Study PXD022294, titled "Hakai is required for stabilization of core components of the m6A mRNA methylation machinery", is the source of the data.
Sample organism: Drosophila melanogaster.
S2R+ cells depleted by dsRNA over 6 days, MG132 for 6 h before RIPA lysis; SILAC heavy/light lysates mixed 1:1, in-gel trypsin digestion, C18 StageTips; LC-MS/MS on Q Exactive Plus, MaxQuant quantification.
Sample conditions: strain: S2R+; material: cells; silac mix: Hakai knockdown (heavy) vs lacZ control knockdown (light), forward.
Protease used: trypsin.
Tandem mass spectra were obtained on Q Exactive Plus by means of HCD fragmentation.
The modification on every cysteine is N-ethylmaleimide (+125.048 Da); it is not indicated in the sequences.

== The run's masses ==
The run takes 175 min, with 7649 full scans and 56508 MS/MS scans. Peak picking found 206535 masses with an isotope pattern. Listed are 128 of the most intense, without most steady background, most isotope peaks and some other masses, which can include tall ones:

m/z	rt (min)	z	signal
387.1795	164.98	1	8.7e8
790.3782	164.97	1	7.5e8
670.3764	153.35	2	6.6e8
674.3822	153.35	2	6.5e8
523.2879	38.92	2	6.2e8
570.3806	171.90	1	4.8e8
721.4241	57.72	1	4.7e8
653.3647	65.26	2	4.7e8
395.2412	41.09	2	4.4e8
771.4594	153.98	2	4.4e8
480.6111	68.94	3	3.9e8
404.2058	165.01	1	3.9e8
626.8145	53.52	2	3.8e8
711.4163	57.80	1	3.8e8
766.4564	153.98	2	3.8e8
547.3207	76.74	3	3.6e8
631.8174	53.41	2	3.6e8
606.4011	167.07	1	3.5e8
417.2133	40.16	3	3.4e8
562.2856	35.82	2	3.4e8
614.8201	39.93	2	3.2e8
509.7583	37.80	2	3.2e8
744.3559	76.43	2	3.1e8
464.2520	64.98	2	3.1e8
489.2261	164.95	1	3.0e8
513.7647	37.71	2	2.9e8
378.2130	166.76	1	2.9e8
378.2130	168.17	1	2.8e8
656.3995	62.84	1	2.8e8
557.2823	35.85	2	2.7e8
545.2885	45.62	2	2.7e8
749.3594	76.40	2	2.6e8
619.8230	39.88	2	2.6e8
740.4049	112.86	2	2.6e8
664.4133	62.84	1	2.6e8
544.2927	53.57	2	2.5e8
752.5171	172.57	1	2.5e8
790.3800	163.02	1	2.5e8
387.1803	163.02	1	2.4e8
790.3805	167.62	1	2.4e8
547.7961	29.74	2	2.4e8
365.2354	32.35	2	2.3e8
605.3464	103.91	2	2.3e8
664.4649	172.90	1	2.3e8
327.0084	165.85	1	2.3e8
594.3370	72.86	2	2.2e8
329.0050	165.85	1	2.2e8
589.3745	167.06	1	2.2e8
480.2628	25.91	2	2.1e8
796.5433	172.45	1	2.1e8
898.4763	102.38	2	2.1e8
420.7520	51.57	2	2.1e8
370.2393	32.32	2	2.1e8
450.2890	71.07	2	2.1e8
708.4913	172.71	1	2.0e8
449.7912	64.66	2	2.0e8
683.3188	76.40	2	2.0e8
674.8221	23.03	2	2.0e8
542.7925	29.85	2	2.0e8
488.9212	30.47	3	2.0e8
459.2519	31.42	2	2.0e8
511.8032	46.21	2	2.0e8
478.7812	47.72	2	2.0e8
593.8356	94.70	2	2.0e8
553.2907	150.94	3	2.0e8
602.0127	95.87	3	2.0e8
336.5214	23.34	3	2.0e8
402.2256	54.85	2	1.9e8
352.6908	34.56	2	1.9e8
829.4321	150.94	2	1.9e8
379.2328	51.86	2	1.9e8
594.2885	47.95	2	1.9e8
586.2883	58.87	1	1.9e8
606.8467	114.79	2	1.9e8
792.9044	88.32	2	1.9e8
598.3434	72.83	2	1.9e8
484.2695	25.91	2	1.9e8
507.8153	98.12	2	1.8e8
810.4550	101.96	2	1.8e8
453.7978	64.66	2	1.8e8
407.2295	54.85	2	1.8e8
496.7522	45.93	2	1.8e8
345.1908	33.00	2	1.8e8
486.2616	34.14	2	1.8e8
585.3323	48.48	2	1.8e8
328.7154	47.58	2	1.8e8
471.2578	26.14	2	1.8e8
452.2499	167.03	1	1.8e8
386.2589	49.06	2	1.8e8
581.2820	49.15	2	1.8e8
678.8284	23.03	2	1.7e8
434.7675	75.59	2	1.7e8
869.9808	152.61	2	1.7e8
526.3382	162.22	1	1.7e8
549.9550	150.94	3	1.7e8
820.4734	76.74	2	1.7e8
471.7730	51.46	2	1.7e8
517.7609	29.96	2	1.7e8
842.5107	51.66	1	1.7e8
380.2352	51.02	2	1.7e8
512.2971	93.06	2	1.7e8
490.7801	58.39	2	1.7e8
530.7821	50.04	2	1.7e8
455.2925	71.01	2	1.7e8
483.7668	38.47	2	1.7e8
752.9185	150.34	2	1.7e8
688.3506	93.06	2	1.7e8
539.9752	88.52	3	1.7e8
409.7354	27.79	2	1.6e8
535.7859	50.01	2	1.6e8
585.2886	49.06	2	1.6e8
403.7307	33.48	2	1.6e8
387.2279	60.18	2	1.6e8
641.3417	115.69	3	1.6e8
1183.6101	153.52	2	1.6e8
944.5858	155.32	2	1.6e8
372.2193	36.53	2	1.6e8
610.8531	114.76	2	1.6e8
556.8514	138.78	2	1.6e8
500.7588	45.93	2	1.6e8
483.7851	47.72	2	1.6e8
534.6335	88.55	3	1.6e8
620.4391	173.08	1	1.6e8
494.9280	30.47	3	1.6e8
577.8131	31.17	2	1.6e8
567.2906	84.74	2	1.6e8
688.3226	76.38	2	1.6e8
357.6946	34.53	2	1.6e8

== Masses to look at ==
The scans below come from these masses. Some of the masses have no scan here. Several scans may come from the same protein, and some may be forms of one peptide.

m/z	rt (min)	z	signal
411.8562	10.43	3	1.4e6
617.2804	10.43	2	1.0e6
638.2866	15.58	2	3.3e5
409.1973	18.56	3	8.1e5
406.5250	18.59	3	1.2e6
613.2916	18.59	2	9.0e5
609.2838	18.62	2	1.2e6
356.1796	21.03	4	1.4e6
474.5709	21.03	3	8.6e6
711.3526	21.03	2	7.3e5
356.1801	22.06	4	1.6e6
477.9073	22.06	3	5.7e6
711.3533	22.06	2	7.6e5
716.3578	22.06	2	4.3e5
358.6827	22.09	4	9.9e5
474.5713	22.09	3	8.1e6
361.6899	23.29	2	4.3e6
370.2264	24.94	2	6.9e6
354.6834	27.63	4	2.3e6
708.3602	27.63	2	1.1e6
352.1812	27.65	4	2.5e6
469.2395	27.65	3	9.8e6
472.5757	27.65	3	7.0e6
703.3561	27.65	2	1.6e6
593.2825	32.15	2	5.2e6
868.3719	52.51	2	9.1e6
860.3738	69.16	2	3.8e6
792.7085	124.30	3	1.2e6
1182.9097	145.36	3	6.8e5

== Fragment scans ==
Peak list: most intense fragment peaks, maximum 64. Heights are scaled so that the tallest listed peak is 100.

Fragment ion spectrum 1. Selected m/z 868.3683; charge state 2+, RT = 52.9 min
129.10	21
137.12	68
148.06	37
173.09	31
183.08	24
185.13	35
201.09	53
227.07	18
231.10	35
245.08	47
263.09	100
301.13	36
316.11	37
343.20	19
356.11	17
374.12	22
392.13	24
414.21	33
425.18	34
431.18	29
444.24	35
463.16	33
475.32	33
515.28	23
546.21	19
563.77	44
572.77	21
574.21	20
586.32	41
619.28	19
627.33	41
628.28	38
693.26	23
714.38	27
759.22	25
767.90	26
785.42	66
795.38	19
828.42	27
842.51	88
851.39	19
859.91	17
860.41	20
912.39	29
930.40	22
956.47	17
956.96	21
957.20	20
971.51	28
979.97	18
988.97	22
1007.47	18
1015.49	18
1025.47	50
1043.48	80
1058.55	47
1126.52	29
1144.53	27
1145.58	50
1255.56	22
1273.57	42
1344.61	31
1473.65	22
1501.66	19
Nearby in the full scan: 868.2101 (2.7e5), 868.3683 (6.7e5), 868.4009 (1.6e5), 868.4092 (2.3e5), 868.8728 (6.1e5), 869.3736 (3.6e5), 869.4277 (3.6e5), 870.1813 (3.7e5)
Assignment: ETHIM[Oxidation]NSTITEAEDE (99%)
Protein: Uncharacterized protein, isoform C (Dmel\CG11883, A8DY95)
Fragment matches:
129.10	21	?
137.12	68	?
148.06	37	y1
173.09	31	?
183.08	24	?
185.13	35	?
201.09	53	?
227.07	18	?
231.10	35	b2
245.08	47	y2-H2O
263.09	100	y2
301.13	36	?
316.11	37	internal AED
343.20	19	?
356.11	17	?
374.12	22	y3-H2O
392.13	24	y3
414.21	33	?
425.18	34	?
431.18	29	internal TEAE
444.24	35	?
463.16	33	y4
475.32	33	?
515.28	23	?
546.21	19	?
563.77	44	b10-H2O 2+
572.77	21	b10 2+
574.21	20	?
586.32	41	?
619.28	19	?
627.33	41	?
628.28	38	b5
693.26	23	y6
714.38	27	?
759.22	25	?
767.90	26	?
785.42	66	?
795.38	19	?
828.42	27	?
842.51	88	?
851.39	19	?
859.91	17	?
860.41	20	?
912.39	29	b8-H2O
930.40	22	b8
956.47	17	?
956.96	21	?
957.20	20	?
971.51	28	?
979.97	18	?
988.97	22	?
1007.47	18	?
1015.49	18	a9
1025.47	50	b9-H2O
1043.48	80	b9
1058.55	47	?
1126.52	29	b10-H2O
1144.53	27	b10
1145.58	50	?
1255.56	22	b11-H2O
1273.57	42	b11
1344.61	31	b12
1473.65	22	b13
1501.66	19	?

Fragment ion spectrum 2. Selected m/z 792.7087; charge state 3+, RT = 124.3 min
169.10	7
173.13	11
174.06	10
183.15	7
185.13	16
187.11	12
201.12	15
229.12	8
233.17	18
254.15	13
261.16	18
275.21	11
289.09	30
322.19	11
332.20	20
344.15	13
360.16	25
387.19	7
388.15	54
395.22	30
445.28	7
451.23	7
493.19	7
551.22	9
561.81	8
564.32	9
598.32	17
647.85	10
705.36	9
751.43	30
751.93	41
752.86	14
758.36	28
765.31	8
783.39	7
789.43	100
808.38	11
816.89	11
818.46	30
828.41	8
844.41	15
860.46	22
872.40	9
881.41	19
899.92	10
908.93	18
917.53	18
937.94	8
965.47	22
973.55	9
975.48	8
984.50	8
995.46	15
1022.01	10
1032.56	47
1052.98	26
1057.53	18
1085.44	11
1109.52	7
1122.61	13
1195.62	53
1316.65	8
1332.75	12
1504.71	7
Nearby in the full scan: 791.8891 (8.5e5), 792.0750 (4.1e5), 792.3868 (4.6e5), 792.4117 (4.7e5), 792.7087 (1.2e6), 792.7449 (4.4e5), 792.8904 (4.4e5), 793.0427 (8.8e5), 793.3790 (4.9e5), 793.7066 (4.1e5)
Assignment: ASLDDLEQSTCDLAPQLEHR[Label:13C(6)15N(4)] (99%)
Protein: Uncharacterized protein, isoform C (Dmel\CG11883, A8DY95)
Fragment matches:
169.10	7	?
173.13	11	?
174.06	10	?
183.15	7	?
185.13	16	y1
187.11	12	?
201.12	15	?
229.12	8	?
233.17	18	?
254.15	13	b3-H2O
261.16	18	?
275.21	11	?
289.09	30	?
322.19	11	y2
332.20	20	?
344.15	13	internal LDD
360.16	25	?
387.19	7	b4
388.15	54	?
395.22	30	y6 2+
445.28	7	?
451.23	7	y3
493.19	7	?
551.22	9	?
561.81	8	?
564.32	9	y4
598.32	17	?
647.85	10	?
705.36	9	?
751.43	30	?
751.93	41	?
752.86	14	y12 2+
758.36	28	?
765.31	8	?
783.39	7	?
789.43	100	y6
808.38	11	y13-NH3 2+
816.89	11	y13 2+
818.46	30	?
828.41	8	?
844.41	15	a8
860.46	22	y7
872.40	9	b8
881.41	19	y14 2+
899.92	10	?
908.93	18	?
917.53	18	?
937.94	8	y15 2+
965.47	22	?
973.55	9	y8
975.48	8	?
984.50	8	?
995.46	15	y16 2+
1022.01	10	?
1032.56	47	?
1052.98	26	y17 2+
1057.53	18	?
1085.44	11	?
1109.52	7	y18 2+
1122.61	13	?
1195.62	53	?
1316.65	8	?
1332.75	12	?
1504.71	7	y12

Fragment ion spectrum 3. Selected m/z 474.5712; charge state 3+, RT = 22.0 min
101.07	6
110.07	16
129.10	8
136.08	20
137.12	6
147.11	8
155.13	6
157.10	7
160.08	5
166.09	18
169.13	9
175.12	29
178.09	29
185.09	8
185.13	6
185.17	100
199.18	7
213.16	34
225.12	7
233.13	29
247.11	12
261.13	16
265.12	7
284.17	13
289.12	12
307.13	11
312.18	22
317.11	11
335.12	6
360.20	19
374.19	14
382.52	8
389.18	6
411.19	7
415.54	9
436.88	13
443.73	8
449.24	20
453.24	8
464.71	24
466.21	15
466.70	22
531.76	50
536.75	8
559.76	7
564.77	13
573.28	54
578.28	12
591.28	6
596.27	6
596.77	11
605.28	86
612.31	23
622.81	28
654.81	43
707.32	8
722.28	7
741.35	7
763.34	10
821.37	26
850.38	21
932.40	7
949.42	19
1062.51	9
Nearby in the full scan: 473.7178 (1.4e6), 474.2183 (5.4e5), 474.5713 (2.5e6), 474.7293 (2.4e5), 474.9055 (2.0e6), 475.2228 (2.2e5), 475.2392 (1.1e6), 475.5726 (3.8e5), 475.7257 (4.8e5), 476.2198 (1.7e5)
Assignment: IVM[Oxidation]IQNEEHHR (99%)
Protein: Uncharacterized protein, isoform C (Dmel\CG11883, A8DY95)
Fragment matches:
101.07	6	Q immonium
110.07	16	H immonium
129.10	8	?
136.08	20	?
137.12	6	?
147.11	8	?
155.13	6	?
157.10	7	?
160.08	5	?
166.09	18	?
169.13	9	?
175.12	29	y1
178.09	29	?
185.09	8	?
185.13	6	?
185.17	100	a2
199.18	7	?
213.16	34	b2
225.12	7	y3 2+
233.13	29	internal M[Oxidation]I-CO
247.11	12	internal VM[Oxidation]
261.13	16	internal M[Oxidation]I
265.12	7	?
284.17	13	?
289.12	12	?
307.13	11	?
312.18	22	y2
317.11	11	?
335.12	6	?
360.20	19	b3
374.19	14	?
382.52	8	?
389.18	6	internal M[Oxidation]IQ
411.19	7	y6 2+
415.54	9	?
436.88	13	y10 3+
443.73	8	?
449.24	20	y3
453.24	8	parent-CH4SO 3+
464.71	24	?
466.21	15	y7-H2O 2+
466.70	22	y7-NH3 2+
531.76	50	y8 2+
536.75	8	?
559.76	7	?
564.77	13	?
573.28	54	y9-CH4SO 2+
578.28	12	y4
591.28	6	?
596.27	6	y9-H2O 2+
596.77	11	y9-NH3 2+
605.28	86	y9 2+
612.31	23	?
622.81	28	y10-CH4SO 2+
654.81	43	y10 2+
707.32	8	y5
722.28	7	?
741.35	7	?
763.34	10	?
821.37	26	y6
850.38	21	?
932.40	7	y7-NH3
949.42	19	y7
1062.51	9	y8

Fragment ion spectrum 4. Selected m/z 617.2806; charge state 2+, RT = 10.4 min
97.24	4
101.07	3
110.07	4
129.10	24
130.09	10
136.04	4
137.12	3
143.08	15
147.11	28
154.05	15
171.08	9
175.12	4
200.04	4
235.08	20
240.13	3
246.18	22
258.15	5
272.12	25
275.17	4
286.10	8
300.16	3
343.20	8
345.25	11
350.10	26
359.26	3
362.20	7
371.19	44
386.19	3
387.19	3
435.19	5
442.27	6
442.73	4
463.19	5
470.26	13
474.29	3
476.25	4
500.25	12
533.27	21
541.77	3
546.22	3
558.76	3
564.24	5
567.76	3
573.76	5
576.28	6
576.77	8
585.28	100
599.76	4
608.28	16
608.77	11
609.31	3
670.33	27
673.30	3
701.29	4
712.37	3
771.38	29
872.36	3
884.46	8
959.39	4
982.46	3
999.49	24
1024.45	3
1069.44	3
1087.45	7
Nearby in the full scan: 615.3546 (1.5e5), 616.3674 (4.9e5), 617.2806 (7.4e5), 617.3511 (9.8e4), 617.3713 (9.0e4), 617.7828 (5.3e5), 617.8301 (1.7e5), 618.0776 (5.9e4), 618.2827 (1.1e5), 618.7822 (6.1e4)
Assignment: SM[Oxidation]DLTHGNSQK (99%)
Protein: Uncharacterized protein, isoform C (Dmel\CG11883, A8DY95)
Fragment matches:
97.24	4	?
101.07	3	Q immonium
110.07	4	H immonium
129.10	24	y1-H2O
130.09	10	y1-NH3
136.04	4	?
137.12	3	?
143.08	15	?
147.11	28	y1
154.05	15	?
171.08	9	b2-CH4SO
175.12	4	?
200.04	4	?
235.08	20	b2
240.13	3	?
246.18	22	?
258.15	5	y2-NH3
272.12	25	?
275.17	4	y2
286.10	8	b3-CH4SO
300.16	3	?
343.20	8	?
345.25	11	?
350.10	26	b3
359.26	3	?
362.20	7	y3
371.19	44	?
386.19	3	y7 2+
387.19	3	?
435.19	5	a4
442.27	6	?
442.73	4	y8 2+
463.19	5	b4
470.26	13	?
474.29	3	?
476.25	4	y4
500.25	12	y9 2+
533.27	21	y5
541.77	3	y10-CH4SO 2+
546.22	3	b5-H2O
558.76	3	?
564.24	5	b5
567.76	3	?
573.76	5	y10 2+
576.28	6	?
576.77	8	?
585.28	100	parent-CH4SO 2+
599.76	4	?
608.28	16	parent-H2O 2+
608.77	11	parent-NH3 2+
609.31	3	?
670.33	27	y6
673.30	3	a6
701.29	4	b6
712.37	3	?
771.38	29	y7
872.36	3	b8
884.46	8	y8
959.39	4	b9
982.46	3	y9-NH3
999.49	24	y9
1024.45	3	?
1069.44	3	b10-H2O
1087.45	7	b10

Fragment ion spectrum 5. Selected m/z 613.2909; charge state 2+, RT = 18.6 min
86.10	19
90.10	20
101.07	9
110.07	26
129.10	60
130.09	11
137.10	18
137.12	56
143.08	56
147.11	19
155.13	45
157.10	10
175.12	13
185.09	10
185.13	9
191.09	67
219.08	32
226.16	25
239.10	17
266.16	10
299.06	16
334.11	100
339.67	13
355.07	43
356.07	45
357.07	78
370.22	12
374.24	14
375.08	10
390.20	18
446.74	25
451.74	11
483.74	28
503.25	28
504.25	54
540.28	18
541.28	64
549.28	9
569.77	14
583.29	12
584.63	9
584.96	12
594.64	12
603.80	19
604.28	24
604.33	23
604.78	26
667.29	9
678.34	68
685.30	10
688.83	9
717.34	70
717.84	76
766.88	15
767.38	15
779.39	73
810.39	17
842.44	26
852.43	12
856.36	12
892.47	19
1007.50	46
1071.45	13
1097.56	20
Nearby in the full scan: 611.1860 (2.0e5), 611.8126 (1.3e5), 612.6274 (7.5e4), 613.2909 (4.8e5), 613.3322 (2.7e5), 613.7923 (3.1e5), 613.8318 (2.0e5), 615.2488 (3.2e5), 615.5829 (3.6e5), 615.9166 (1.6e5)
Assignment: SMDLTHGNSQK[Label:13C(6)15N(2)] (99%)
Protein: Uncharacterized protein, isoform C (Dmel\CG11883, A8DY95)
Fragment matches:
86.10	19	L/I immonium
90.10	20	?
101.07	9	Q immonium
110.07	26	H immonium
129.10	60	?
130.09	11	?
137.10	18	?
137.12	56	y1-H2O
143.08	56	?
147.11	19	?
155.13	45	y1
157.10	10	?
175.12	13	?
185.09	10	?
185.13	9	?
191.09	67	a2
219.08	32	b2
226.16	25	?
239.10	17	?
266.16	10	y2-NH3
299.06	16	?
334.11	100	b3
339.67	13	y6 2+
355.07	43	?
356.07	45	?
357.07	78	?
370.22	12	y3
374.24	14	?
375.08	10	?
390.20	18	y7 2+
446.74	25	y8 2+
451.74	11	?
483.74	28	?
503.25	28	?
504.25	54	y9 2+
540.28	18	?
541.28	64	y5
549.28	9	?
569.77	14	y10 2+
583.29	12	?
584.63	9	?
584.96	12	?
594.64	12	?
603.80	19	?
604.28	24	parent-H2O 2+
604.33	23	?
604.78	26	parent-NH3 2+
667.29	9	b6-H2O
678.34	68	y6
685.30	10	b6
688.83	9	?
717.34	70	?
717.84	76	?
766.88	15	?
767.38	15	?
779.39	73	y7
810.39	17	?
842.44	26	?
852.43	12	?
856.36	12	b8
892.47	19	y8
1007.50	46	y9
1071.45	13	b10
1097.56	20	?

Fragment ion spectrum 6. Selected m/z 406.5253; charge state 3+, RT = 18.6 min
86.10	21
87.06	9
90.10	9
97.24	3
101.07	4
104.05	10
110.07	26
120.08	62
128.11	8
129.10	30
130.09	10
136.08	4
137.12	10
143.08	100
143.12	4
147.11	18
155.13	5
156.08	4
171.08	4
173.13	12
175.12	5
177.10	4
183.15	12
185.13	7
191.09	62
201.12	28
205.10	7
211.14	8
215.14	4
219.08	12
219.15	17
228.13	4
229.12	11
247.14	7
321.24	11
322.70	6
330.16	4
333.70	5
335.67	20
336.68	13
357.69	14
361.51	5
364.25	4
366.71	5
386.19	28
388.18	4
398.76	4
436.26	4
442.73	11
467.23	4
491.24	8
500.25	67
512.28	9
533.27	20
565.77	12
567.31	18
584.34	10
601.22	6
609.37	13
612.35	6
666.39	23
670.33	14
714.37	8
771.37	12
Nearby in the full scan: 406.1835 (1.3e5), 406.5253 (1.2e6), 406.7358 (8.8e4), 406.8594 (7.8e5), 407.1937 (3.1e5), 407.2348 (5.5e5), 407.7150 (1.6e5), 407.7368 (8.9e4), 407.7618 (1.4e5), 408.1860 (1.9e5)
Compared with scan 5, this peptide measures about 8.01 Da lighter. The peaks in common include that scan's b2. Moved by the same mass, divided by the ion's charge: scan 5's y1 to 147.11, y5 to 533.27, y6 to 670.33, y6 2+ to 335.67, y7 to 771.37.
Assignment: SMDLTHGNSQK (99%)
Protein: Uncharacterized protein, isoform C (Dmel\CG11883, A8DY95)
Fragment matches:
86.10	21	L/I immonium
87.06	9	N immonium
90.10	9	?
97.24	3	?
101.07	4	Q immonium
104.05	10	M immonium
110.07	26	H immonium
120.08	62	?
128.11	8	?
129.10	30	y1-H2O
130.09	10	y1-NH3
136.08	4	?
137.12	10	?
143.08	100	?
143.12	4	?
147.11	18	y1
155.13	5	?
156.08	4	?
171.08	4	?
173.13	12	?
175.12	5	?
177.10	4	?
183.15	12	?
185.13	7	?
191.09	62	a2
201.12	28	?
205.10	7	?
211.14	8	?
215.14	4	?
219.08	12	b2
219.15	17	?
228.13	4	?
229.12	11	?
247.14	7	?
321.24	11	?
322.70	6	?
330.16	4	internal DLT
333.70	5	?
335.67	20	y6 2+
336.68	13	?
357.69	14	?
361.51	5	?
364.25	4	?
366.71	5	?
386.19	28	y7 2+
388.18	4	?
398.76	4	?
436.26	4	?
442.73	11	y8 2+
467.23	4	internal DLTH
491.24	8	y9-H2O 2+
500.25	67	y9 2+
512.28	9	?
533.27	20	y5
565.77	12	y10 2+
567.31	18	?
584.34	10	?
601.22	6	?
609.37	13	?
612.35	6	?
666.39	23	?
670.33	14	y6
714.37	8	?
771.37	12	y7

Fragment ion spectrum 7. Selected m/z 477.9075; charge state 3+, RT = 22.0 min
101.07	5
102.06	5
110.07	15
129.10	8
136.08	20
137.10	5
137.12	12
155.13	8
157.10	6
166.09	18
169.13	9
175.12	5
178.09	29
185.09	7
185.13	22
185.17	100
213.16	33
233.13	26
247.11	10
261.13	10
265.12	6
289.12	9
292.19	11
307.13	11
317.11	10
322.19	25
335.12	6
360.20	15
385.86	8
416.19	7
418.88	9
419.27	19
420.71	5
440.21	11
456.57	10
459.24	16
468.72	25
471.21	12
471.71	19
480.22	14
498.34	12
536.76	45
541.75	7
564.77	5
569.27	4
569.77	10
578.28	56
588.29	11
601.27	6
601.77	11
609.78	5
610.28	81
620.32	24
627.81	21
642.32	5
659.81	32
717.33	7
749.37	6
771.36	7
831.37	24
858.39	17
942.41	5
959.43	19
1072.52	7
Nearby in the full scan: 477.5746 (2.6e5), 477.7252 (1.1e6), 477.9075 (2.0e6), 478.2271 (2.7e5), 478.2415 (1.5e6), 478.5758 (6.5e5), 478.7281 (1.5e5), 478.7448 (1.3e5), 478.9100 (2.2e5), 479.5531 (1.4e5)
Compared with scan 3, this peptide measures about 10.01 Da heavier. Recurring here: scan 3's b2 and b3. Moved by the same mass: that scan's y1 to 185.13, y2 to 322.19, y3 to 459.24, y4 to 588.29, y5 to 717.33.
Assignment: IVM[Oxidation]IQNEEHHR[Label:13C(6)15N(4)] (99%)
Protein: Uncharacterized protein, isoform C (Dmel\CG11883, A8DY95)
Fragment matches:
101.07	5	Q immonium
102.06	5	E immonium
110.07	15	H immonium
129.10	8	?
136.08	20	?
137.10	5	?
137.12	12	?
155.13	8	?
157.10	6	?
166.09	18	?
169.13	9	?
175.12	5	?
178.09	29	?
185.09	7	?
185.13	22	y1
185.17	100	a2
213.16	33	b2
233.13	26	internal M[Oxidation]I-CO
247.11	10	internal VM[Oxidation]
261.13	10	internal M[Oxidation]I
265.12	6	?
289.12	9	?
292.19	11	?
307.13	11	?
317.11	10	?
322.19	25	y2
335.12	6	?
360.20	15	b3
385.86	8	?
416.19	7	y6 2+
418.88	9	?
419.27	19	?
420.71	5	?
440.21	11	y10 3+
456.57	10	parent-CH4SO 3+
459.24	16	y3
468.72	25	?
471.21	12	y7-H2O 2+
471.71	19	y7-NH3 2+
480.22	14	y7 2+
498.34	12	?
536.76	45	y8 2+
541.75	7	?
564.77	5	?
569.27	4	?
569.77	10	?
578.28	56	y9-CH4SO 2+
588.29	11	y4
601.27	6	y9-H2O 2+
601.77	11	y9-NH3 2+
609.78	5	?
610.28	81	y9 2+
620.32	24	?
627.81	21	y10-CH4SO 2+
642.32	5	?
659.81	32	y10 2+
717.33	7	y5
749.37	6	?
771.36	7	?
831.37	24	y6
858.39	17	?
942.41	5	y7-NH3
959.43	19	y7
1072.52	7	y8

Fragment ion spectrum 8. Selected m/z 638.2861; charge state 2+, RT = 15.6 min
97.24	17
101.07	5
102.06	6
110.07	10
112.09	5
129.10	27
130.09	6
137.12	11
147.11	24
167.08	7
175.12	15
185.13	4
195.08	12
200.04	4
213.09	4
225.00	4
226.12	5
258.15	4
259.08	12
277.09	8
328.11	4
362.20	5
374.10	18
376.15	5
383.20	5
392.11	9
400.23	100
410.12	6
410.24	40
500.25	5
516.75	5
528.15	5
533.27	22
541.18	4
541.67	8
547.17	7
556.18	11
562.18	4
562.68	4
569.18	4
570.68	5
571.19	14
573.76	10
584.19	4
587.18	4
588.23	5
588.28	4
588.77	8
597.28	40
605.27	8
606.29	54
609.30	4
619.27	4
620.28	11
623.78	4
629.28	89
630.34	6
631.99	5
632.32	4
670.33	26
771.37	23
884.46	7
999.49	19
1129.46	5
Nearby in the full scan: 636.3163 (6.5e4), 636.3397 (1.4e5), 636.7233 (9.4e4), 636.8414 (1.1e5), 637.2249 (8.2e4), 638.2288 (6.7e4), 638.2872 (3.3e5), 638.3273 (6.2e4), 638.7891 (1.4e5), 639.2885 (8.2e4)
Compared with scan 4, this peptide measures about 42.01 Da heavier. Recurring here: that scan's y3, y5, y6, y7, y8, y9, y9 2+ and y10 2+. Shifted by that mass: scan 4's b2 to 277.09, b3 to 392.11, b10 to 1129.46.
Assignment: [Acetyl]-SM[Oxidation]DLTHGNSQK (80%); or something unlisted (20%)
Protein: Uncharacterized protein, isoform C (Dmel\CG11883, A8DY95), if the peptide is right
Fragment matches:
97.24	17	?
101.07	5	Q immonium
102.06	6	a1
110.07	10	H immonium
112.09	5	?
129.10	27	y1-H2O
130.09	6	y1-NH3
137.12	11	?
147.11	24	y1
167.08	7	?
175.12	15	?
185.13	4	?
195.08	12	?
200.04	4	?
213.09	4	b2-CH4SO
225.00	4	?
226.12	5	?
258.15	4	y2-NH3
259.08	12	b2-H2O
277.09	8	b2
328.11	4	b3-CH4SO
362.20	5	y3
374.10	18	b3-H2O
376.15	5	internal M[Oxidation]DL
383.20	5	?
392.11	9	b3
400.23	100	?
410.12	6	?
410.24	40	?
500.25	5	y9 2+
516.75	5	?
528.15	5	?
533.27	22	y5
541.18	4	?
541.67	8	?
547.17	7	?
556.18	11	?
562.18	4	?
562.68	4	?
569.18	4	?
570.68	5	?
571.19	14	?
573.76	10	y10 2+
584.19	4	?
587.18	4	?
588.23	5	b5-H2O
588.28	4	?
588.77	8	?
597.28	40	?
605.27	8	?
606.29	54	parent-CH4SO 2+
609.30	4	?
619.27	4	?
620.28	11	?
623.78	4	?
629.28	89	parent-H2O 2+
630.34	6	?
631.99	5	?
632.32	4	?
670.33	26	y6
771.37	23	y7
884.46	7	y8
999.49	19	y9
1129.46	5	b10

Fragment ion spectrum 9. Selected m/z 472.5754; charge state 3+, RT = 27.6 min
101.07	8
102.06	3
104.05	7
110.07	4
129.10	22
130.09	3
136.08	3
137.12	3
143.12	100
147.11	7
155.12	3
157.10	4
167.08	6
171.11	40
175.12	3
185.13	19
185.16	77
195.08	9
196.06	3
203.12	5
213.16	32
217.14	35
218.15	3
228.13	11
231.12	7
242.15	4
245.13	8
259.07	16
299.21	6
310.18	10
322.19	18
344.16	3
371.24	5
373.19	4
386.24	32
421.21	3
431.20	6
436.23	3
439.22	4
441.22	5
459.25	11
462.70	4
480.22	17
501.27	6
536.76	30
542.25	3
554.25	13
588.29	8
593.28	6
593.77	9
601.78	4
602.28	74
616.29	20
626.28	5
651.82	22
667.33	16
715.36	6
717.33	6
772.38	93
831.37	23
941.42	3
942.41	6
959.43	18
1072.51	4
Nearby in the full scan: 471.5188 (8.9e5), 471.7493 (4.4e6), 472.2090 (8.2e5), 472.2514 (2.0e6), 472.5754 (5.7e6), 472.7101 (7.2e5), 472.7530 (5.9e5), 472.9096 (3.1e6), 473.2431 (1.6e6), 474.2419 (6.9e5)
Compared with scan 7, this peptide measures about 16.00 Da lighter. Shared peaks include that scan's y3, y4, y5, y6, y7, y7 2+, y8 and y8 2+. Moved by the same mass, divided by the ion's charge: scan 7's y9 2+ to 602.28, y10 2+ to 651.82.
Assignment: IVMIQNEEHHR[Label:13C(6)15N(4)] (99%)
Protein: Uncharacterized protein, isoform C (Dmel\CG11883, A8DY95)
Fragment matches:
101.07	8	Q immonium
102.06	3	E immonium
104.05	7	M immonium
110.07	4	H immonium
129.10	22	?
130.09	3	?
136.08	3	?
137.12	3	?
143.12	100	?
147.11	7	?
155.12	3	?
157.10	4	?
167.08	6	?
171.11	40	?
175.12	3	?
185.13	19	y1
185.16	77	a2
195.08	9	?
196.06	3	?
203.12	5	internal VM-CO
213.16	32	b2
217.14	35	internal MI-CO
218.15	3	?
228.13	11	?
231.12	7	internal VM
242.15	4	internal IQ
245.13	8	internal MI
259.07	16	?
299.21	6	?
310.18	10	?
322.19	18	y2
344.16	3	?
371.24	5	?
373.19	4	internal MIQ
386.24	32	?
421.21	3	?
431.20	6	?
436.23	3	?
439.22	4	?
441.22	5	?
459.25	11	y3
462.70	4	?
480.22	17	y7 2+
501.27	6	?
536.76	30	y8 2+
542.25	3	?
554.25	13	?
588.29	8	y4
593.28	6	y9-H2O 2+
593.77	9	y9-NH3 2+
601.78	4	?
602.28	74	y9 2+
616.29	20	b10 2+
626.28	5	?
651.82	22	y10 2+
667.33	16	?
715.36	6	?
717.33	6	y5
772.38	93	?
831.37	23	y6
941.42	3	y7-H2O
942.41	6	y7-NH3
959.43	18	y7
1072.51	4	y8

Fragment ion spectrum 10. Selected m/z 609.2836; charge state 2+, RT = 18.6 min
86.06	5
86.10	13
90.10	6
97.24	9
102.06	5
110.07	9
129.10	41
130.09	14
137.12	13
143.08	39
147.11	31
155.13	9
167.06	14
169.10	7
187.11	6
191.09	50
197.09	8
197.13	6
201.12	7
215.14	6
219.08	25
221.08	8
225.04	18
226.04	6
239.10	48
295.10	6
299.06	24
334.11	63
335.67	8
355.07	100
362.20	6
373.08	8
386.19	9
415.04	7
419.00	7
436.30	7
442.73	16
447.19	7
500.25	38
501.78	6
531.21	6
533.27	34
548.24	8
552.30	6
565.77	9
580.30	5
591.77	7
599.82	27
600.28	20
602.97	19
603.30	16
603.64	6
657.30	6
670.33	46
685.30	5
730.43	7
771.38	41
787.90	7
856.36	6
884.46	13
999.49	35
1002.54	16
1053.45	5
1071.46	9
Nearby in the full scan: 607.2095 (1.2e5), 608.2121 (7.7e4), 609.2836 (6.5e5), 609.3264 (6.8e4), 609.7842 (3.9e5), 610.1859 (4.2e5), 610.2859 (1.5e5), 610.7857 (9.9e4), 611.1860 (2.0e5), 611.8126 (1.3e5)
Same neutral mass as scan 6, at another charge and at about the same time. The peaks in common include that scan's y5, y6, y6 2+, y7, y7 2+, y8 2+, y9 2+ and y10 2+.
Assignment: SMDLTHGNSQK (99%)
Protein: Uncharacterized protein, isoform C (Dmel\CG11883, A8DY95)
Fragment matches:
86.06	5	?
86.10	13	L/I immonium
90.10	6	?
97.24	9	?
102.06	5	?
110.07	9	H immonium
129.10	41	y1-H2O
130.09	14	y1-NH3
137.12	13	?
143.08	39	?
147.11	31	y1
155.13	9	?
167.06	14	?
169.10	7	?
187.11	6	?
191.09	50	a2
197.09	8	?
197.13	6	internal LT-H2O
201.12	7	?
215.14	6	internal LT
219.08	25	b2
221.08	8	?
225.04	18	?
226.04	6	?
239.10	48	?
295.10	6	?
299.06	24	?
334.11	63	b3
335.67	8	y6 2+
355.07	100	?
362.20	6	y3
373.08	8	?
386.19	9	y7 2+
415.04	7	?
419.00	7	?
436.30	7	?
442.73	16	y8 2+
447.19	7	b4
500.25	38	y9 2+
501.78	6	?
531.21	6	?
533.27	34	y5
548.24	8	b5
552.30	6	?
565.77	9	y10 2+
580.30	5	?
591.77	7	?
599.82	27	?
600.28	20	parent-H2O 2+
602.97	19	?
603.30	16	?
603.64	6	?
657.30	6	a6
670.33	46	y6
685.30	5	b6
730.43	7	?
771.38	41	y7
787.90	7	?
856.36	6	b8
884.46	13	y8
999.49	35	y9
1002.54	16	?
1053.45	5	b10-H2O
1071.46	9	b10

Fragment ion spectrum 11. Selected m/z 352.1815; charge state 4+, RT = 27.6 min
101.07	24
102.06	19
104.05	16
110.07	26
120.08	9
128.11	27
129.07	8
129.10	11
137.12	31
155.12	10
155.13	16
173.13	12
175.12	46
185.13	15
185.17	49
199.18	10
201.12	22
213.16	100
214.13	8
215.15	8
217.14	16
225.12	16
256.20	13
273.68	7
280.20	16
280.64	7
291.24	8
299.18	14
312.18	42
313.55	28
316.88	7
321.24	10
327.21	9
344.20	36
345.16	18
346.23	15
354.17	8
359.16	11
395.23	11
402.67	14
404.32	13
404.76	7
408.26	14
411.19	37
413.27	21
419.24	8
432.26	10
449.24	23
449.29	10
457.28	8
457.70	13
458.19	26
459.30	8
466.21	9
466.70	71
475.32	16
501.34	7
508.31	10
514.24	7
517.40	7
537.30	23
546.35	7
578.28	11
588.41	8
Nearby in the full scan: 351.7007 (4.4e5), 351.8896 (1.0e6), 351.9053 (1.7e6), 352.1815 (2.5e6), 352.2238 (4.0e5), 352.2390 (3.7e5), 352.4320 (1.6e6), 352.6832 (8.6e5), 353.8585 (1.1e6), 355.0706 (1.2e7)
Relative to scan 9, this peptide measures about 10.01 Da lighter. Shared peaks include scan 9's b2. Moved by the same mass: scan 9's y1 to 175.12, y2 to 312.18, y3 to 449.24, y4 to 578.28.
Assignment: IVMIQNEEHHR (99%)
Protein: Uncharacterized protein, isoform C (Dmel\CG11883, A8DY95)
Fragment matches:
101.07	24	Q immonium
102.06	19	E immonium
104.05	16	M immonium
110.07	26	H immonium
120.08	9	?
128.11	27	?
129.07	8	?
129.10	11	?
137.12	31	?
155.12	10	?
155.13	16	?
173.13	12	?
175.12	46	y1
185.13	15	?
185.17	49	a2
199.18	10	?
201.12	22	?
213.16	100	b2
214.13	8	?
215.15	8	?
217.14	16	?
225.12	16	y3 2+
256.20	13	?
273.68	7	?
280.20	16	?
280.64	7	y4-H2O 2+
291.24	8	?
299.18	14	?
312.18	42	y2
313.55	28	?
316.88	7	?
321.24	10	?
327.21	9	?
344.20	36	b3
345.16	18	y5-H2O 2+
346.23	15	?
354.17	8	y5 2+
359.16	11	?
395.23	11	?
402.67	14	y6-NH3 2+
404.32	13	?
404.76	7	?
408.26	14	?
411.19	37	y6 2+
413.27	21	?
419.24	8	?
432.26	10	?
449.24	23	y3
449.29	10	?
457.28	8	b4
457.70	13	?
458.19	26	?
459.30	8	?
466.21	9	y7-H2O 2+
466.70	71	y7-NH3 2+
475.32	16	?
501.34	7	?
508.31	10	?
514.24	7	?
517.40	7	?
537.30	23	?
546.35	7	?
578.28	11	y4
588.41	8	?

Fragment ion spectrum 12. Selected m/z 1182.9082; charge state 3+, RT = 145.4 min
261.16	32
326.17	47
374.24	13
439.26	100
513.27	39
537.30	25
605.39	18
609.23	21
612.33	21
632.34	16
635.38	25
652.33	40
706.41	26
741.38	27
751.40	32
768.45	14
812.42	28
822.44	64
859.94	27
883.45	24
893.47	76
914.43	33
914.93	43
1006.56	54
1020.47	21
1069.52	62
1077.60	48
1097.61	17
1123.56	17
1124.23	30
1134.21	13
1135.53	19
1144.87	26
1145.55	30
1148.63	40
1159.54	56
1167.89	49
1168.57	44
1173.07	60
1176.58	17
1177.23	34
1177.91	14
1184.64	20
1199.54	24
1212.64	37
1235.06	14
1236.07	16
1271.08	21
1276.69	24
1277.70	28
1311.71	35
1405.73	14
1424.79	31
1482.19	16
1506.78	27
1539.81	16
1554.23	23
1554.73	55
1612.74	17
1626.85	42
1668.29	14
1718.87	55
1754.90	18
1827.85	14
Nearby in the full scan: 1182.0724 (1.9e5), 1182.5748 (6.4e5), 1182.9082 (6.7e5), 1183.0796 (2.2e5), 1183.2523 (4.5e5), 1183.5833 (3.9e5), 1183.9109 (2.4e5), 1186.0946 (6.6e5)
Assignment: unassigned

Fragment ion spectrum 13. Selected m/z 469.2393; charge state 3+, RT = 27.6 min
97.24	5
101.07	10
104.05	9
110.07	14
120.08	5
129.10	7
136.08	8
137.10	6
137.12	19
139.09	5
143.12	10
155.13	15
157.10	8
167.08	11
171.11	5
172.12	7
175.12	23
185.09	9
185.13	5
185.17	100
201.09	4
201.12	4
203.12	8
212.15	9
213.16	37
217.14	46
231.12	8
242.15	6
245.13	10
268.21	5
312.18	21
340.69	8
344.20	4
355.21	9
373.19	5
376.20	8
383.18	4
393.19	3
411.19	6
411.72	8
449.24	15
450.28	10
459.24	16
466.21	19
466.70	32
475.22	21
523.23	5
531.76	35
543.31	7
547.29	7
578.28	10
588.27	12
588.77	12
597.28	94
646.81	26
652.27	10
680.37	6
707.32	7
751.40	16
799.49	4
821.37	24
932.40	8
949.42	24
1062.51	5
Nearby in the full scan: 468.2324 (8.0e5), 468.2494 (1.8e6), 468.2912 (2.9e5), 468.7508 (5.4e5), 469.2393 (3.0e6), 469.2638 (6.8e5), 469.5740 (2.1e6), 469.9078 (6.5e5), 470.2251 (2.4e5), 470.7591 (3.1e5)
The same neutral mass as scan 11, at another charge and at about the same time. Shared peaks include scan 11's b2, b3, y1, y2, y3, y4 and y6 2+.
Assignment: IVMIQNEEHHR (99%)
Protein: Uncharacterized protein, isoform C (Dmel\CG11883, A8DY95)
Fragment matches:
97.24	5	?
101.07	10	Q immonium
104.05	9	M immonium
110.07	14	H immonium
120.08	5	?
129.10	7	?
136.08	8	?
137.10	6	?
137.12	19	?
139.09	5	?
143.12	10	?
155.13	15	?
157.10	8	?
167.08	11	?
171.11	5	?
172.12	7	?
175.12	23	y1
185.09	9	?
185.13	5	?
185.17	100	a2
201.09	4	?
201.12	4	?
203.12	8	internal VM-CO
212.15	9	?
213.16	37	b2
217.14	46	internal MI-CO
231.12	8	internal VM
242.15	6	internal IQ
245.13	10	internal MI
268.21	5	?
312.18	21	y2
340.69	8	?
344.20	4	b3
355.21	9	?
373.19	5	internal MIQ
376.20	8	?
383.18	4	?
393.19	3	?
411.19	6	y6 2+
411.72	8	?
449.24	15	y3
450.28	10	?
459.24	16	?
466.21	19	y7-H2O 2+
466.70	32	y7-NH3 2+
475.22	21	y7 2+
523.23	5	?
531.76	35	y8 2+
543.31	7	?
547.29	7	?
578.28	10	y4
588.27	12	y9-H2O 2+
588.77	12	y9-NH3 2+
597.28	94	y9 2+
646.81	26	y10 2+
652.27	10	?
680.37	6	?
707.32	7	y5
751.40	16	?
799.49	4	?
821.37	24	y6
932.40	8	y7-NH3
949.42	24	y7
1062.51	5	y8

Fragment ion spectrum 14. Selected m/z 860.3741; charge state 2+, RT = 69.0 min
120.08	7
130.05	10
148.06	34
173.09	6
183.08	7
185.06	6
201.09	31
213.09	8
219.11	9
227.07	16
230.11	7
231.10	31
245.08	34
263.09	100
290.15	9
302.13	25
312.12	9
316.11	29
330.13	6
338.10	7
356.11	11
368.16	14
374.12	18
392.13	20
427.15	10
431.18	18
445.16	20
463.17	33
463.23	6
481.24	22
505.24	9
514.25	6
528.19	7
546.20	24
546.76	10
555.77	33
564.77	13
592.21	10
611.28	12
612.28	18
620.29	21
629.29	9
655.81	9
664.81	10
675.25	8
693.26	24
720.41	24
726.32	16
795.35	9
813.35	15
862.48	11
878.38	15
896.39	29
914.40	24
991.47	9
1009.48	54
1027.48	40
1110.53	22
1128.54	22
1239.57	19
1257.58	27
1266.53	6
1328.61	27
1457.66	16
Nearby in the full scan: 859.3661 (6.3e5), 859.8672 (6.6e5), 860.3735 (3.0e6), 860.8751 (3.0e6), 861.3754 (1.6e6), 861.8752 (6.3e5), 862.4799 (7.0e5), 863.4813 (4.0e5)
Compared with scan 1, this peptide measures about 15.99 Da lighter. The peaks in common include scan 1's b2, y1, y2, y3, y4 and y6. Moved by the same mass, divided by the ion's charge: scan 1's b5 to 612.28, b8 to 914.40, b9 to 1027.48, b10 to 1128.54, b10 2+ to 564.77.
Assignment: ETHIMNSTITEAEDE (99%)
Protein: Uncharacterized protein, isoform C (Dmel\CG11883, A8DY95)
Fragment matches:
120.08	7	?
130.05	10	y1-H2O
148.06	34	y1
173.09	6	internal EA-CO
183.08	7	internal EA-H2O
185.06	6	?
201.09	31	internal EA
213.09	8	b2-H2O
219.11	9	?
227.07	16	?
230.11	7	?
231.10	31	b2
245.08	34	y2-H2O
263.09	100	y2
290.15	9	?
302.13	25	internal TEA
312.12	9	internal EAE-H2O
316.11	29	internal AED
330.13	6	internal EAE
338.10	7	?
356.11	11	?
368.16	14	b3
374.12	18	y3-H2O
392.13	20	y3
427.15	10	?
431.18	18	internal TEAE
445.16	20	y4-H2O
463.17	33	y4
463.23	6	b4-H2O
481.24	22	b4
505.24	9	b9-H2O 2+
514.25	6	b9 2+
528.19	7	?
546.20	24	?
546.76	10	?
555.77	33	b10-H2O 2+
564.77	13	b10 2+
592.21	10	y5
611.28	12	?
612.28	18	b5
620.29	21	b11-H2O 2+
629.29	9	b11 2+
655.81	9	b12-H2O 2+
664.81	10	b12 2+
675.25	8	y6-H2O
693.26	24	y6
720.41	24	?
726.32	16	b6
795.35	9	b7-H2O
813.35	15	b7
862.48	11	?
878.38	15	?
896.39	29	b8-H2O
914.40	24	b8
991.47	9	?
1009.48	54	b9-H2O
1027.48	40	b9
1110.53	22	b10-H2O
1128.54	22	b10
1239.57	19	b11-H2O
1257.58	27	b11
1266.53	6	?
1328.61	27	b12
1457.66	16	b13

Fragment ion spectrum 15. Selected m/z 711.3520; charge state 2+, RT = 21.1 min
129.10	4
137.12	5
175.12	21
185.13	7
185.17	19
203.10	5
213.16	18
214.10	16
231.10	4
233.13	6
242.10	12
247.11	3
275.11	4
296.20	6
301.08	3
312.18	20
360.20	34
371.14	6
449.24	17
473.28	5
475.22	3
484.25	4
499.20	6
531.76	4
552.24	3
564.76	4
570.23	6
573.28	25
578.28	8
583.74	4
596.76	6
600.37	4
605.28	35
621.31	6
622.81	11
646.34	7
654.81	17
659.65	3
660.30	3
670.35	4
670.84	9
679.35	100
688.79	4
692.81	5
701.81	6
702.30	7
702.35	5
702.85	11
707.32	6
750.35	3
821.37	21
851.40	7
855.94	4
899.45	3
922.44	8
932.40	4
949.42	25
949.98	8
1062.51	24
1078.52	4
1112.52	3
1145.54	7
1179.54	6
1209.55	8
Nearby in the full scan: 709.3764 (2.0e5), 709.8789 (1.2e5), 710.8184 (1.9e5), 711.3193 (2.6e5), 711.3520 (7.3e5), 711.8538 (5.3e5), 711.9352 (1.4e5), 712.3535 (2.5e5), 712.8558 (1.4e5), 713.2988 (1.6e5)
Same neutral mass as scan 3, in a different charge state. The peaks in common include scan 3's y4, y5, y6, y7, y8, y8 2+, y9 2+ and y10 2+.
Assignment: IVM[Oxidation]IQNEEHHR (99%)
Protein: Uncharacterized protein, isoform C (Dmel\CG11883, A8DY95)
Fragment matches:
129.10	4	?
137.12	5	?
175.12	21	y1
185.13	7	?
185.17	19	a2
203.10	5	?
213.16	18	b2
214.10	16	?
231.10	4	?
233.13	6	?
242.10	12	?
247.11	3	internal VM[Oxidation]
275.11	4	?
296.20	6	b3-CH4SO
301.08	3	?
312.18	20	y2
360.20	34	b3
371.14	6	?
449.24	17	y3
473.28	5	b4
475.22	3	y7 2+
484.25	4	?
499.20	6	?
531.76	4	y8 2+
552.24	3	?
564.76	4	?
570.23	6	?
573.28	25	y9-CH4SO 2+
578.28	8	y4
583.74	4	?
596.76	6	y9-NH3 2+
600.37	4	?
605.28	35	y9 2+
621.31	6	?
622.81	11	y10-CH4SO 2+
646.34	7	?
654.81	17	y10 2+
659.65	3	?
660.30	3	?
670.35	4	?
670.84	9	?
679.35	100	parent-CH4SO 2+
688.79	4	?
692.81	5	?
701.81	6	?
702.30	7	?
702.35	5	parent-H2O 2+
702.85	11	?
707.32	6	y5
750.35	3	?
821.37	21	y6
851.40	7	?
855.94	4	?
899.45	3	?
922.44	8	?
932.40	4	y7-NH3
949.42	25	y7
949.98	8	?
1062.51	24	y8
1078.52	4	?
1112.52	3	?
1145.54	7	y9-CH4SO
1179.54	6	?
1209.55	8	y9

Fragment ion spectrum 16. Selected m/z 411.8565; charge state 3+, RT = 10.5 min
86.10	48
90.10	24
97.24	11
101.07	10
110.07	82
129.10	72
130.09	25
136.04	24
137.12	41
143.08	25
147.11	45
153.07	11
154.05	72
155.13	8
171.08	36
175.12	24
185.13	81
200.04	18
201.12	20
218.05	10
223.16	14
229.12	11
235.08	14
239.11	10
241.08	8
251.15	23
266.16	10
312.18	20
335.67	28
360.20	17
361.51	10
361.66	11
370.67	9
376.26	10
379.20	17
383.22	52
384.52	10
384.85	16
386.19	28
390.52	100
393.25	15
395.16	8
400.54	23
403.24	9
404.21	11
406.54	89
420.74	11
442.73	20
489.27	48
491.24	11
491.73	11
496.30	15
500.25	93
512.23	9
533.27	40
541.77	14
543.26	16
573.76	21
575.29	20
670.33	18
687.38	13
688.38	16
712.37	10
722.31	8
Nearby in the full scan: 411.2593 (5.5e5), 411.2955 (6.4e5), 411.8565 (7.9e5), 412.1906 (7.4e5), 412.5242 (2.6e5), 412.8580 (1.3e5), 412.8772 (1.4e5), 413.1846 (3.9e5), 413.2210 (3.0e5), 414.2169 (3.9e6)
Same neutral mass as scan 4, in a different charge state and at about the same time. Recurring here: that scan's b2, y1, y5, y6, y7 2+, y8 2+, y9 2+ and y10 2+.
Assignment: SM[Oxidation]DLTHGNSQK (99%)
Protein: Uncharacterized protein, isoform C (Dmel\CG11883, A8DY95)
Fragment matches:
86.10	48	L/I immonium
90.10	24	?
97.24	11	?
101.07	10	Q immonium
110.07	82	H immonium
129.10	72	y1-H2O
130.09	25	y1-NH3
136.04	24	?
137.12	41	?
143.08	25	?
147.11	45	y1
153.07	11	?
154.05	72	?
155.13	8	?
171.08	36	b2-CH4SO
175.12	24	?
185.13	81	?
200.04	18	?
201.12	20	?
218.05	10	?
223.16	14	?
229.12	11	?
235.08	14	b2
239.11	10	?
241.08	8	?
251.15	23	?
266.16	10	?
312.18	20	?
335.67	28	y6 2+
360.20	17	?
361.51	10	?
361.66	11	?
370.67	9	?
376.26	10	?
379.20	17	?
383.22	52	?
384.52	10	?
384.85	16	?
386.19	28	y7 2+
390.52	100	parent-CH4SO 3+
393.25	15	?
395.16	8	?
400.54	23	?
403.24	9	?
404.21	11	?
406.54	89	?
420.74	11	?
442.73	20	y8 2+
489.27	48	?
491.24	11	y9-H2O 2+
491.73	11	y9-NH3 2+
496.30	15	?
500.25	93	y9 2+
512.23	9	?
533.27	40	y5
541.77	14	y10-CH4SO 2+
543.26	16	?
573.76	21	y10 2+
575.29	20	?
670.33	18	y6
687.38	13	?
688.38	16	?
712.37	10	?
722.31	8	?

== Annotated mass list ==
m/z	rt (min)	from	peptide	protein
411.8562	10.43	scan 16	SM[Oxidation]DLTHGNSQK	Uncharacterized protein, isoform C (A8DY95)
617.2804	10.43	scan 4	SM[Oxidation]DLTHGNSQK	Uncharacterized protein, isoform C (A8DY95)
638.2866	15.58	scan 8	[Acetyl]-SM[Oxidation]DLTHGNSQK (uncertain)	Uncharacterized protein, isoform C (A8DY95), if the peptide is right
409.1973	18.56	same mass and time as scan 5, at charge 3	SMDLTHGNSQK[Label:13C(6)15N(2)]	Uncharacterized protein, isoform C (A8DY95)
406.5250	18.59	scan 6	SMDLTHGNSQK	Uncharacterized protein, isoform C (A8DY95)
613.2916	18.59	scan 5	SMDLTHGNSQK[Label:13C(6)15N(2)]	Uncharacterized protein, isoform C (A8DY95)
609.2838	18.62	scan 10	SMDLTHGNSQK	Uncharacterized protein, isoform C (A8DY95)
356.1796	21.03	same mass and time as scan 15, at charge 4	IVM[Oxidation]IQNEEHHR	Uncharacterized protein, isoform C (A8DY95)
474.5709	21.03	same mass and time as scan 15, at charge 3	IVM[Oxidation]IQNEEHHR	Uncharacterized protein, isoform C (A8DY95)
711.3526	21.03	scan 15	IVM[Oxidation]IQNEEHHR	Uncharacterized protein, isoform C (A8DY95)
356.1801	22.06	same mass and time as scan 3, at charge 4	IVM[Oxidation]IQNEEHHR	Uncharacterized protein, isoform C (A8DY95)
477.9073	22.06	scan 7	IVM[Oxidation]IQNEEHHR[Label:13C(6)15N(4)]	Uncharacterized protein, isoform C (A8DY95)
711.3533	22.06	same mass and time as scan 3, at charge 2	IVM[Oxidation]IQNEEHHR	Uncharacterized protein, isoform C (A8DY95)
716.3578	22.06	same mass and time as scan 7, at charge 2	IVM[Oxidation]IQNEEHHR[Label:13C(6)15N(4)]	Uncharacterized protein, isoform C (A8DY95)
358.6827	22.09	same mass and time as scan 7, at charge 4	IVM[Oxidation]IQNEEHHR[Label:13C(6)15N(4)]	Uncharacterized protein, isoform C (A8DY95)
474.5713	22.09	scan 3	IVM[Oxidation]IQNEEHHR	Uncharacterized protein, isoform C (A8DY95)
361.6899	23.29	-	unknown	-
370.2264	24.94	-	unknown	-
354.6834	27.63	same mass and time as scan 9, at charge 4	IVMIQNEEHHR[Label:13C(6)15N(4)]	Uncharacterized protein, isoform C (A8DY95)
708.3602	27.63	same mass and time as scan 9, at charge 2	IVMIQNEEHHR[Label:13C(6)15N(4)]	Uncharacterized protein, isoform C (A8DY95)
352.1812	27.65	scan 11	IVMIQNEEHHR	Uncharacterized protein, isoform C (A8DY95)
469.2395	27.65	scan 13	IVMIQNEEHHR	Uncharacterized protein, isoform C (A8DY95)
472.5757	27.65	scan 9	IVMIQNEEHHR[Label:13C(6)15N(4)]	Uncharacterized protein, isoform C (A8DY95)
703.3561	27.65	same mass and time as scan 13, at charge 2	IVMIQNEEHHR	Uncharacterized protein, isoform C (A8DY95)
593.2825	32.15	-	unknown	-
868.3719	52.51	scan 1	ETHIM[Oxidation]NSTITEAEDE	Uncharacterized protein, isoform C (A8DY95)
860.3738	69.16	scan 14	ETHIMNSTITEAEDE	Uncharacterized protein, isoform C (A8DY95)
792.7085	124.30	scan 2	ASLDDLEQSTCDLAPQLEHR[Label:13C(6)15N(4)]	Uncharacterized protein, isoform C (A8DY95)
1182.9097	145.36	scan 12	unknown	-

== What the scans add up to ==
- Scans 1, 2, 3, 4, 5, 6, 7, 9, 10, 11, 13, 14, 15 and 16: 4 peptides of Uncharacterized protein, isoform C (Dmel\CG11883, A8DY95). These scans cover residues 726-736, 741-771 and 778-792 of its 792 residues. Scan 8 may belong here too.